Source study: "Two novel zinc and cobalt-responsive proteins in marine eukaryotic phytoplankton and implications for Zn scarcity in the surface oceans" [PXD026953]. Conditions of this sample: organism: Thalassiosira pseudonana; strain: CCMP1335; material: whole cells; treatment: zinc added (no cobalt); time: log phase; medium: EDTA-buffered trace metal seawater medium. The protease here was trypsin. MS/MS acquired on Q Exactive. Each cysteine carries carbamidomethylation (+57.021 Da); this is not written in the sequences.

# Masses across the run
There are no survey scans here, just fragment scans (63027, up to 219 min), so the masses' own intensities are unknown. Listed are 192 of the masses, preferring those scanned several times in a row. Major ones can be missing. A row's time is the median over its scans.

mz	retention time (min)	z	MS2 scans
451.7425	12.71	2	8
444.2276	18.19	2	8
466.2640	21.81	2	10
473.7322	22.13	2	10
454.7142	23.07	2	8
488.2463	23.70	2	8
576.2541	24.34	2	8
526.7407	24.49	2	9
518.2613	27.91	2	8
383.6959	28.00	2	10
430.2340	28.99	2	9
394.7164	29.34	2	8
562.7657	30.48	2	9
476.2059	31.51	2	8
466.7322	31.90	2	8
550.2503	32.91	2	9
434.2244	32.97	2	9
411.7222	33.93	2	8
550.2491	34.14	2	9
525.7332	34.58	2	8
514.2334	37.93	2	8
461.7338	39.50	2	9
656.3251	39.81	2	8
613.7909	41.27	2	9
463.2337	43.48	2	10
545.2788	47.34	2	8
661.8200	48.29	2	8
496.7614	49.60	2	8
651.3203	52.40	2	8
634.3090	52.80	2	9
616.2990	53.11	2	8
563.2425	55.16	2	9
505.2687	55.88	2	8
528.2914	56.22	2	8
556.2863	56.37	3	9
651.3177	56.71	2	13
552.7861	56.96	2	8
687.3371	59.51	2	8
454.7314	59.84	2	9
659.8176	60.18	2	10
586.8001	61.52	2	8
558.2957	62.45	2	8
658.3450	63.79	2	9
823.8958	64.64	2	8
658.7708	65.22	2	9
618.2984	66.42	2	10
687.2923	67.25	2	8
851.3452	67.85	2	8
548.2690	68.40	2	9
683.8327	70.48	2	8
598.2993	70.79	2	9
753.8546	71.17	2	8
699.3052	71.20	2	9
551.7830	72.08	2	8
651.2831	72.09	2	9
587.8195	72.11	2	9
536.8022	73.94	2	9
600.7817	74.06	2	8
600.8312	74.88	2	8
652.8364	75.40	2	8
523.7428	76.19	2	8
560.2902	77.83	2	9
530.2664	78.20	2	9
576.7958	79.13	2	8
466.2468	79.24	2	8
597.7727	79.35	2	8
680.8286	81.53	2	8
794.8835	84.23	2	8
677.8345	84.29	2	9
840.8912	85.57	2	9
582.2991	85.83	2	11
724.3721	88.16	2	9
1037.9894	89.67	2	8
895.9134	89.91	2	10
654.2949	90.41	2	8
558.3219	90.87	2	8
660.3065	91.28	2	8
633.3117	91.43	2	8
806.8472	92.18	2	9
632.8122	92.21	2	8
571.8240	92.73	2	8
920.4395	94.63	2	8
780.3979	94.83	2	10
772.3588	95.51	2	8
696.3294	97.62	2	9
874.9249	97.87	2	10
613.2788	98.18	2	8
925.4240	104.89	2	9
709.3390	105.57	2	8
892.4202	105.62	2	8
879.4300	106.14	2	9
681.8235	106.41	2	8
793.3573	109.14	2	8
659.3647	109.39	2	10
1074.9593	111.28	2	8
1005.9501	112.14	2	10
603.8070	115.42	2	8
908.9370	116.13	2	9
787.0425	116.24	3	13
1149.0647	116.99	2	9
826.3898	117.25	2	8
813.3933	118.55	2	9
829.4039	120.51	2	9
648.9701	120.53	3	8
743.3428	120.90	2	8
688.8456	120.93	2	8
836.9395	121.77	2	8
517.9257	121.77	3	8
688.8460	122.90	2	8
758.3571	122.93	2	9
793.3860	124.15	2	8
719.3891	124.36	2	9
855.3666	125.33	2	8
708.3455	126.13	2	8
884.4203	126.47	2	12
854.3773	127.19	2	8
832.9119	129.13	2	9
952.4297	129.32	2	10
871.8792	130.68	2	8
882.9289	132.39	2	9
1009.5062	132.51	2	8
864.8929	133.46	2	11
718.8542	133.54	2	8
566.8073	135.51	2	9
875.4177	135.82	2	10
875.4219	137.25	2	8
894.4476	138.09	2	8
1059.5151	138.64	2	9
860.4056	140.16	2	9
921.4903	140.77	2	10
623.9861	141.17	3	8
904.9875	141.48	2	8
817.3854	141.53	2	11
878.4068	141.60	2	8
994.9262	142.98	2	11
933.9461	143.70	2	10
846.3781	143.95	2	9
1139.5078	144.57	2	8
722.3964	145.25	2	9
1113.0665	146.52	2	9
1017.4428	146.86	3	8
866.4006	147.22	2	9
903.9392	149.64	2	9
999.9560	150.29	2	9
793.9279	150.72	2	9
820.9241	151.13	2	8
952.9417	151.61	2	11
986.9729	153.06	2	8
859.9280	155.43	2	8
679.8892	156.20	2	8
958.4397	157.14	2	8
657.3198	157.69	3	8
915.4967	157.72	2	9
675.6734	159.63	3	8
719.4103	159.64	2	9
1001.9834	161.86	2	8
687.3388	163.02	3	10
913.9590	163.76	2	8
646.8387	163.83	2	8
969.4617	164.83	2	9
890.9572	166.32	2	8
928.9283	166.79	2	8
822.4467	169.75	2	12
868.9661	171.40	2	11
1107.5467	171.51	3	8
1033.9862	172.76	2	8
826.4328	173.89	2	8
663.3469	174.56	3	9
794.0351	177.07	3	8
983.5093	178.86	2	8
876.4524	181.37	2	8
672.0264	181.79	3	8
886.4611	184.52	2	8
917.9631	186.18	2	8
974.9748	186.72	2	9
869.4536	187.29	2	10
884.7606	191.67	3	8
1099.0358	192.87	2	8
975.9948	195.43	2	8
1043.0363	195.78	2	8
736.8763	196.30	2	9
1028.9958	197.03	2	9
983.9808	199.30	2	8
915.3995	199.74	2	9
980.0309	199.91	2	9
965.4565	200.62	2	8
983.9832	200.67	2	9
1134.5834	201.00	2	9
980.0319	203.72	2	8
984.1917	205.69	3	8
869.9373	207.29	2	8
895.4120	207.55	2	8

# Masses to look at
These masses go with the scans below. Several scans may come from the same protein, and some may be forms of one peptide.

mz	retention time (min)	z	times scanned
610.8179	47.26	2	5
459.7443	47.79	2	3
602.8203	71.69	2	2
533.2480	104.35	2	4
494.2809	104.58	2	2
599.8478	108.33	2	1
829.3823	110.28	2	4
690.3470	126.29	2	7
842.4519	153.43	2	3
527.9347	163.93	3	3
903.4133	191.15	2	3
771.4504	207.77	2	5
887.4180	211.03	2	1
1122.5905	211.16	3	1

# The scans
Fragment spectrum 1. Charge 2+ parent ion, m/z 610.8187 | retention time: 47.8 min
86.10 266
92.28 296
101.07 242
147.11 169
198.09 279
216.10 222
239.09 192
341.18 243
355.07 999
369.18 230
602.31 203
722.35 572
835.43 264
Fragment ions: y1 +K 147.11 | y6 722.35 | y7 +I 835.43 | b2 +QS 216.10 | b2-H2O 198.09 | b4-NH3 369.18 | a1 101.07 | parent-NH3++ 602.31 | imm L/I 86.10
Putative peptide: QSAVIINNM(ox)SK, 90%

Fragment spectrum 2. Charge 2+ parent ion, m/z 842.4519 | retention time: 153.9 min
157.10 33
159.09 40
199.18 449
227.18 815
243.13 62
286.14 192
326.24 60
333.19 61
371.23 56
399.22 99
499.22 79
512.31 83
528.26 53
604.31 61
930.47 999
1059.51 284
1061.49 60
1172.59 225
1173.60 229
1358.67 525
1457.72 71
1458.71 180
Fragment ions: y2 +WK 333.19 | y5 +GDV 604.31 | y8 +PQT 930.47 | y9 +E 1059.51 | y10 +I 1172.59 | y12 +GE 1358.67 | y13 +V 1457.72 | b2 +LL 227.18 | b3 +V 326.24 | b5 +GE 512.31 | a2 199.18 | internal VG 157.10 | internal EI 243.13 | internal VGE 286.14 | internal LVGE 399.22 | imm W 159.09 | y10 M+1 1173.60
Putative peptide: LLVGEIEPQTGDVWK, 99%

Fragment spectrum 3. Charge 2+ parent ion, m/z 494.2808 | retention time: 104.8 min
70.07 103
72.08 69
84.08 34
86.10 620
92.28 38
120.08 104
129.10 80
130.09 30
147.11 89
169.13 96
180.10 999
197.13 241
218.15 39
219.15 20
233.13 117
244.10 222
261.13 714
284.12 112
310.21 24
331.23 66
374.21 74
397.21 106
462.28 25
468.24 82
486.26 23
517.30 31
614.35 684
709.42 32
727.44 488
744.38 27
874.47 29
Fragment ions: y1 +K 147.11 | y2 +A 218.15 | y3 +L 331.23 | y5 +GE 517.30 | y6 +P 614.35 | y7 +L 727.44 | y8 +M(ox) 874.47 | b2 +LM(ox) 261.13 | b3 +L 374.21 | y1-H2O 129.10 | y1-NH3 130.09 | y7-H2O 709.42 | b2-CH4SO 197.13 | b3-CH4SO 310.21 | a2 233.13 | parent-CH4SO++ 462.28 | internal PGE 284.12 | internal LPGE 397.21 | internal PGELA 468.24 | imm P 70.07 | imm K-NH3 84.08 | imm L/I 86.10
Putative peptide: LM(ox)LPGELAK, 99%

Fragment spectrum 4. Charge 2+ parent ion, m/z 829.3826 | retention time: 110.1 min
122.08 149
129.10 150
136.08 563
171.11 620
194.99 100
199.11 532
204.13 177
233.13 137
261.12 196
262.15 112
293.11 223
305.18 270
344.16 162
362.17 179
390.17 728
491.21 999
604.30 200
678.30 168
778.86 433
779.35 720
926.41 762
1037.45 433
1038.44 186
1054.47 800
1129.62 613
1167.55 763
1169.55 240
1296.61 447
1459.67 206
Fragment ions: y2 +GK 204.13 | y3 +T 305.18 | y6 +DEE 678.30 | y7 +T 779.35 | y8 +F 926.41 | y9 +Q 1054.47 | y10 +I 1167.55 | y11 +E 1296.61 | y12 +Y 1459.67 | y13++ +P 778.86 | b2 +TP 199.11 | b3 +Y 362.17 | b4 +E 491.21 | b5 +I 604.30 | y1-H2O 129.10 | y9-NH3 1037.45 | b3-H2O 344.16 | a2 171.11 | internal PY-CO 233.13 | internal PY 261.12 | internal YE 293.11 | internal PYE 390.17 | imm Y 136.08
Putative peptide: TPYEIQFTDEETGK, 99%

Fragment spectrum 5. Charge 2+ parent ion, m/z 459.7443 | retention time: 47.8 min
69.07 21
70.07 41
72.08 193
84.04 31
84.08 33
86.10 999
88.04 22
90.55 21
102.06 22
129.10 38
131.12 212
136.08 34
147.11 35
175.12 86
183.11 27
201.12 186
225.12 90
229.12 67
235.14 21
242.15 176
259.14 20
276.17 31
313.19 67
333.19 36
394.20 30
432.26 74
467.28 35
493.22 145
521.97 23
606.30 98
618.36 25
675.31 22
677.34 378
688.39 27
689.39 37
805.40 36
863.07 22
Fragment ions: y1 +R 175.12 | y2 +T 276.17 | y4 +GC 493.22 | y5 +L 606.30 | y6 +A 677.34 | y7 +Q 805.40 | b2 +IQ 242.15 | b3 +A 313.19 | y2-NH3 259.14 | y7-H2O++ 394.20 | b2-NH3 225.12 | imm Q-NH3 84.04 | imm L/I 86.10
Putative peptide: IQALGCTR, 99%

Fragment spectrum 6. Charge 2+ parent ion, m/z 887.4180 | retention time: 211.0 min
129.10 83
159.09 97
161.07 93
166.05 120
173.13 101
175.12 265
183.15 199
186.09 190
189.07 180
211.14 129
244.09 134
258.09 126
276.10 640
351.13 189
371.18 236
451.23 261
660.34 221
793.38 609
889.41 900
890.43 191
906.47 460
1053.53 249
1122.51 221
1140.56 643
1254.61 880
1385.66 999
Fragment ions: y1 +R 175.12 | y3 +FE 451.23 | y6 +NDI 793.38 | y7 +I 906.47 | y8 +F 1053.53 | y9 +S 1140.56 | y10 +N 1254.61 | y11 +M 1385.66 | b2 +GM 189.07 | b3 +S 276.10 | b3-H2O 258.09 | b4-H2O 371.18 | a2 161.07
Putative peptide: GMSIMNSFINDIFER, 99%

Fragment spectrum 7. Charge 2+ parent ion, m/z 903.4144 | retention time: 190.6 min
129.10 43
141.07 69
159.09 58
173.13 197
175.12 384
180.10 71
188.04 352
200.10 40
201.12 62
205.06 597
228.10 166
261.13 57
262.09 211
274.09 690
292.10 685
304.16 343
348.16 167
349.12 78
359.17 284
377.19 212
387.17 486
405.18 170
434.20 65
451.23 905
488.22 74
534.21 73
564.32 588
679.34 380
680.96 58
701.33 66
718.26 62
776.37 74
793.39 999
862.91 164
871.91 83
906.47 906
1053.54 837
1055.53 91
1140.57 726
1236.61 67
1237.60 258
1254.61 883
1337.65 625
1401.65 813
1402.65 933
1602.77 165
Compared with scan 6, the neutral mass is about 31.99 Da heavier. The peaks in common include that scan's y1, y3, y6, y7, y8, y9 and y10.
Fragment ions: y1 +R 175.12 | y2 +E 304.16 | y3 +F 451.23 | y4 +I 564.32 | y5 +D 679.34 | y6 +N 793.39 | y7 +I 906.47 | y8 +F 1053.54 | y9 +S 1140.57 | y10 +N 1254.61 | y11 +M(ox) 1401.65 | y11++ 701.33 | b2 +GM(ox) 205.06 | b3 +S 292.10 | b4 +I 405.18 | y3-NH3 434.20 | y10-H2O 1236.61 | y10-NH3 1237.60 | y11-CH4SO 1337.65 | b2-CH4SO 141.07 | b3-CH4SO 228.10 | b3-H2O 274.09 | b4-H2O 387.17 | b5-CH4SO 488.22 | b5-H2O 534.21 | a4 377.19 | internal SI-CO 173.13 | internal SI 201.12 | internal IM(ox) 261.13 | internal M(ox)N 262.09 | internal M(ox)SI 348.16 | internal M(ox)NS 349.12 | y11 M+1 1402.65
Putative peptide: GM(ox)SIM(ox)NSFINDIFER, 99%

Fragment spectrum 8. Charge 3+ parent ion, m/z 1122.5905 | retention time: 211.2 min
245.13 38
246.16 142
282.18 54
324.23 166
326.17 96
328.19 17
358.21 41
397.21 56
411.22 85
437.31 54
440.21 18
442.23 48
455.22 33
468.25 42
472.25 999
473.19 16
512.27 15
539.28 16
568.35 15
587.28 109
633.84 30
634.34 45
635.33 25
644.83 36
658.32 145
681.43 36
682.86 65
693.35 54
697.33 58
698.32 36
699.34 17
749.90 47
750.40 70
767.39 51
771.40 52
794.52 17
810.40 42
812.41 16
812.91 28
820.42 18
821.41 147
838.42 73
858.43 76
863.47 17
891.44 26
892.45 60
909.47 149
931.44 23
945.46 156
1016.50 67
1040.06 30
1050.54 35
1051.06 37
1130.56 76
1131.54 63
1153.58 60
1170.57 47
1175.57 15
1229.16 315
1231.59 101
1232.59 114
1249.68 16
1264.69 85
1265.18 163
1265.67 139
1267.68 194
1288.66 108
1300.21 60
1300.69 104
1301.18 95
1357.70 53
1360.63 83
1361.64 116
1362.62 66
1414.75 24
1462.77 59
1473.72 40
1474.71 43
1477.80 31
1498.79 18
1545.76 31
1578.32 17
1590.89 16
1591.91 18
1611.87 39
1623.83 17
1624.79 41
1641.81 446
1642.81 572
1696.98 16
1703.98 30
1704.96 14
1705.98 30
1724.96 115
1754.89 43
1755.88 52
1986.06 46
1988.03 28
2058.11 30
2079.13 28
Fragment ions: nothing assigned
Putative peptide: unassigned

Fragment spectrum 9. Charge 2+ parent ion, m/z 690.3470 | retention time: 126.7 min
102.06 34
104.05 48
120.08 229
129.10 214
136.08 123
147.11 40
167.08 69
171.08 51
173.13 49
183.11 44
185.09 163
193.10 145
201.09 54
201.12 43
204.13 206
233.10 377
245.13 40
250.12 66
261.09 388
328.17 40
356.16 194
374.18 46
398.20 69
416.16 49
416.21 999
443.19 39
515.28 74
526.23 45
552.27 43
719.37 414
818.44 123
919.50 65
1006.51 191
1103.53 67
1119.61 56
Fragment ions: y1 +K 147.11 | y2 +G 204.13 | y4 +PD 416.21 | y5 +V 515.28 | y7 +GF 719.37 | y8 +V 818.44 | y9 +T 919.50 | y10 +S 1006.51 | y11 +L 1119.61 | b2 +EM 261.09 | b3 +L 374.18 | y1-H2O 129.10 | y4-H2O 398.20 | b3-H2O 356.16 | b4-H2O 443.19 | a1 102.06 | a2 233.10 | internal LS-CO 173.13 | internal LS-H2O 183.11 | internal LS 201.12 | imm M 104.05 | imm F 120.08
Putative peptide: EMLSTVGFVPDGK, 99%

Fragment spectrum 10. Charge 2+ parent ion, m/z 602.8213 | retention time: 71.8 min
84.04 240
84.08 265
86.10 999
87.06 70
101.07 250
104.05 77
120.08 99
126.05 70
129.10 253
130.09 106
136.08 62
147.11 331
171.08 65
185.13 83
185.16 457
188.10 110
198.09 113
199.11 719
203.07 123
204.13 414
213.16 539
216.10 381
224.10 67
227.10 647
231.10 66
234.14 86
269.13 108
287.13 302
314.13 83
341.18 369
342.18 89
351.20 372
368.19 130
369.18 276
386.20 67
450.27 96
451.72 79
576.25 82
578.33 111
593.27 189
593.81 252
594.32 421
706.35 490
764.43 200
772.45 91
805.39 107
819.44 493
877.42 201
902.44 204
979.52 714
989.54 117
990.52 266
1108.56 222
Relative to scan 1, this peptide measures about 15.99 Da lighter. Shared peaks include that scan's b2 and y1. Moved by the same mass: that scan's y6 to 706.35, y7 to 819.44.
Fragment ions: y1 +K 147.11 | y2 +S 234.14 | y5 +NNM 593.27 | y6 +I 706.35 | y7 +I 819.44 | y9 +AV 989.54 | b2 +QS 216.10 | b3 +A 287.13 | b4 +V 386.20 | y1-H2O 129.10 | y1-NH3 130.09 | y5-NH3 576.25 | b2-H2O 198.09 | b3-H2O 269.13 | b4-H2O 368.19 | b4-NH3 369.18 | a1 101.07 | a2 188.10 | parent-H2O++ 593.81 | internal VI-CO 185.16 | internal VI 213.16 | internal INN 342.18 | imm Q-NH3 84.04 | imm K-NH3 84.08 | imm L/I 86.10 | imm N 87.06 | imm M 104.05
Putative peptide: QSAVIINNMSK, 99%
Further peaks fit a co-eluting peptide: PESQSVQVFGK (2+), giving y2 204.13 | b2 227.10 | b3 314.13 | y3 351.20 | y4 450.27 | y5 578.33 | y7 764.43 | y9 979.52 | y10 1108.56

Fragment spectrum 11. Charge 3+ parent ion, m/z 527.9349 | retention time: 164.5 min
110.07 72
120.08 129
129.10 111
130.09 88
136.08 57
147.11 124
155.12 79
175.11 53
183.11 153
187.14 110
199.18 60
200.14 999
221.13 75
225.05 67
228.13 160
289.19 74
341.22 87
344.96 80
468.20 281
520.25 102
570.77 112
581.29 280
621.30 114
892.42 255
Fragment ions: y1 +K 147.11 | y3 +AA 289.19 | y8 892.42 | y9++ +F 520.25 | y10++ +T 570.77 | y11++ +T 621.30 | b2 +NL 228.13 | b3 +L 341.22 | y1-H2O 129.10 | y1-NH3 130.09 | a2 200.14 | imm H 110.07 | imm F 120.08 | imm Y 136.08
Putative peptide: NLLTTFTSHYDAAK, 99%

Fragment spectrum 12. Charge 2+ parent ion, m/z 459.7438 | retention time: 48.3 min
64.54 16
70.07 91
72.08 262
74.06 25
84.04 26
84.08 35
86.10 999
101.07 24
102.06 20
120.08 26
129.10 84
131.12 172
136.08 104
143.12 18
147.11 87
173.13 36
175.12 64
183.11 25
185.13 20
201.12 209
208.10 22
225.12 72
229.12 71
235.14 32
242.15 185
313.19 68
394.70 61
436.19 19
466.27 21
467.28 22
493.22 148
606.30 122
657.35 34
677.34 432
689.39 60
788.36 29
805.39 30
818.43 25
Same precursor as scan 5. Shared peaks include that scan's b2, b3, y1, y4, y5, y6 and y7.
Fragment ions: y1 +R 175.12 | y3 +CT 436.19 | y4 +G 493.22 | y5 +L 606.30 | y6 +A 677.34 | y7 +Q 805.39 | b2 +IQ 242.15 | b3 +A 313.19 | y7-NH3 788.36 | b2-NH3 225.12 | b5-NH3 466.27 | internal AL 185.13 | imm T 74.06 | imm Q-NH3 84.04 | imm L/I 86.10 | imm Q 101.07
Putative peptide: IQALGCTR, 99%

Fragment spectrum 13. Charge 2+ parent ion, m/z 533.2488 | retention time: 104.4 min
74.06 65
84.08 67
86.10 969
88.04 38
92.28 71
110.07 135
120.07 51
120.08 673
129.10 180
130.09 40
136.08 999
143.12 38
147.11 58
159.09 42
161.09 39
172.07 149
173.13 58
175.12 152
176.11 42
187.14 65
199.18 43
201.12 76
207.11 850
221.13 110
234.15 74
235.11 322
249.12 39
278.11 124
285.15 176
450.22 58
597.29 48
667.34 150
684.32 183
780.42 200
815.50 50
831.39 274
Fragment ions: y1 +K 147.11 | y2 +S 234.15 | y4 +SE 450.22 | y5 +F 597.29 | y6 +S 684.32 | y7 +F 831.39 | b2 +AY 235.11 | y1-H2O 129.10 | y1-NH3 130.09 | a2 207.11 | imm K-NH3 84.08 | imm F 120.08 | imm Y 136.08
Putative peptide: AYFSFSESK, 99%

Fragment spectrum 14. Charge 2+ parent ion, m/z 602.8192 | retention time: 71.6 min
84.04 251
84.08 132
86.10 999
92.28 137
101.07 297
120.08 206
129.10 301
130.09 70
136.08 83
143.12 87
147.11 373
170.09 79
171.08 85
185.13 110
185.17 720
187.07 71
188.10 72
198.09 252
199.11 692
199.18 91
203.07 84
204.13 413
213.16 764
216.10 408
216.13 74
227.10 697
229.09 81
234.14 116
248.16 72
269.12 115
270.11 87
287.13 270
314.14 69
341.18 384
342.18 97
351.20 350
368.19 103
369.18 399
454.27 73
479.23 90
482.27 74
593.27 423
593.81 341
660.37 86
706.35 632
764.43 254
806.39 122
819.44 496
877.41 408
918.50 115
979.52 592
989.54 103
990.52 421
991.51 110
Same precursor as scan 10 and at about the same time. Recurring here: scan 10's b2, b3, y1, y2, y5, y6, y7 and y9.
Fragment ions: y1 +K 147.11 | y2 +S 234.14 | y4 +NM 479.23 | y5 +N 593.27 | y6 +I 706.35 | y7 +I 819.44 | y8 +V 918.50 | y9 +A 989.54 | b2 +QS 216.10 | b3 +A 287.13 | y1-H2O 129.10 | y1-NH3 130.09 | y2-H2O 216.13 | b2-H2O 198.09 | b3-H2O 269.12 | b3-NH3 270.11 | b4-H2O 368.19 | b4-NH3 369.18 | b5-NH3 482.27 | a1 101.07 | a2 188.10 | parent-H2O++ 593.81 | internal VI-CO 185.17 | internal VI 213.16 | internal NN 229.09 | internal INN 342.18 | imm Q-NH3 84.04 | imm K-NH3 84.08 | imm L/I 86.10
Putative peptide: QSAVIINNMSK, 99%
Further peaks fit a co-eluting peptide: PESQSVQVFGK (2+), giving y2 204.13 | b2 227.10 | b3 314.14 | y3 351.20 | y7 764.43 | y9 979.52

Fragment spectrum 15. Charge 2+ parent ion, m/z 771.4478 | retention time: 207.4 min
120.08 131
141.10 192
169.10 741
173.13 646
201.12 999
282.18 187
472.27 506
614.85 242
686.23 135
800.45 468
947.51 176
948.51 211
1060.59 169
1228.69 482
Fragment ions: y4 472.27 | y7 +SQL 800.45 | y8 +F 947.51 | y9 +I 1060.59 | y11 +PA 1228.69 | y11++ 614.85 | b2 +SL 201.12 | a2 173.13 | internal PA-CO 141.10 | internal PA 169.10 | internal LPA 282.18 | imm F 120.08 | y8 M+1 948.51
Putative peptide: SLLPAIFSQLPVEK, 90%

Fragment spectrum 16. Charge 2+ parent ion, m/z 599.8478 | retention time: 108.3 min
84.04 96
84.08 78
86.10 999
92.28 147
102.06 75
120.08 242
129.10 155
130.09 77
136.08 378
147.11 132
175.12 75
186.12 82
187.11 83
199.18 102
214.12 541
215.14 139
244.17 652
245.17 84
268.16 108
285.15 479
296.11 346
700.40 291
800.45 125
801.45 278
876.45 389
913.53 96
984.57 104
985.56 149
Fragment ions: y1 +K 147.11 | y2 +P 244.17 | y7 800.45 | y8 +L 913.53 | y9 +A 984.57 | b2 +VN 214.12 | b3 +A 285.15 | y1-H2O 129.10 | y1-NH3 130.09 | a2 186.12 | internal TI 215.14 | imm E-H2O 84.04 | imm K-NH3 84.08 | imm L/I 86.10 | imm E 102.06 | y7 M+1 801.45 | y9 M+1 985.56
Putative peptide: VNALENVTIPK as its M+1 isotope, 99%

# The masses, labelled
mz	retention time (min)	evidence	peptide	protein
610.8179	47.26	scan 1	QSAVIINNM(ox)SK	ABC cassette-containing protein (B8C1A4)
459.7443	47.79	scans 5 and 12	IQALGCTR	ABC cassette-containing protein (B8C1A4)
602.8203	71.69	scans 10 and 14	QSAVIINNMSK	ABC cassette-containing protein (B8C1A4)
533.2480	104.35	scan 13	AYFSFSESK	ABC cassette-containing protein (B8C1A4)
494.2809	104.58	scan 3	LM(ox)LPGELAK	Histone H2B (B8BX20)
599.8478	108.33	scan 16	VNALENVTIPK as its M+1 isotope	V-type h-atpase subunit (B8BR92)
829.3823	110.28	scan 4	TPYEIQFTDEETGK	ABC cassette-containing protein (B8C1A4)
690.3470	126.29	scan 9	EMLSTVGFVPDGK	ABC cassette-containing protein (B8C1A4)
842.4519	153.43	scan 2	LLVGEIEPQTGDVWK	ABC cassette-containing protein (B8C1A4)
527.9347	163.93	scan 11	NLLTTFTSHYDAAK	ABC cassette-containing protein (B8C1A4)
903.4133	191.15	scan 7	GM(ox)SIM(ox)NSFINDIFER	Histone H2B (B8BX20)
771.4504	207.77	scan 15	SLLPAIFSQLPVEK	ABC cassette-containing protein (B8C1A4)
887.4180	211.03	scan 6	GMSIMNSFINDIFER	Histone H2B (B8BX20)
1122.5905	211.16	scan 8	unknown	-

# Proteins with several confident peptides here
- Scans 1, 2, 4, 5, 9, 10, 11, 12, 13, 14 and 15: 8 peptides of ABC cassette-containing protein (THAPSDRAFT_262083, B8C1A4, Thalassiosira pseudonana). These scans cover residues 31-44, 168-178, 285-298, 412-419, 424-436, 540-548, 616-630 and 690-703 of its 935 residues.
- Scans 3, 6 and 7: 2 peptides of Histone H2B (THAPSDRAFT_27352, B8BX20, Thalassiosira pseudonana). These scans cover residues 54-68 and 96-104 of its 120 residues.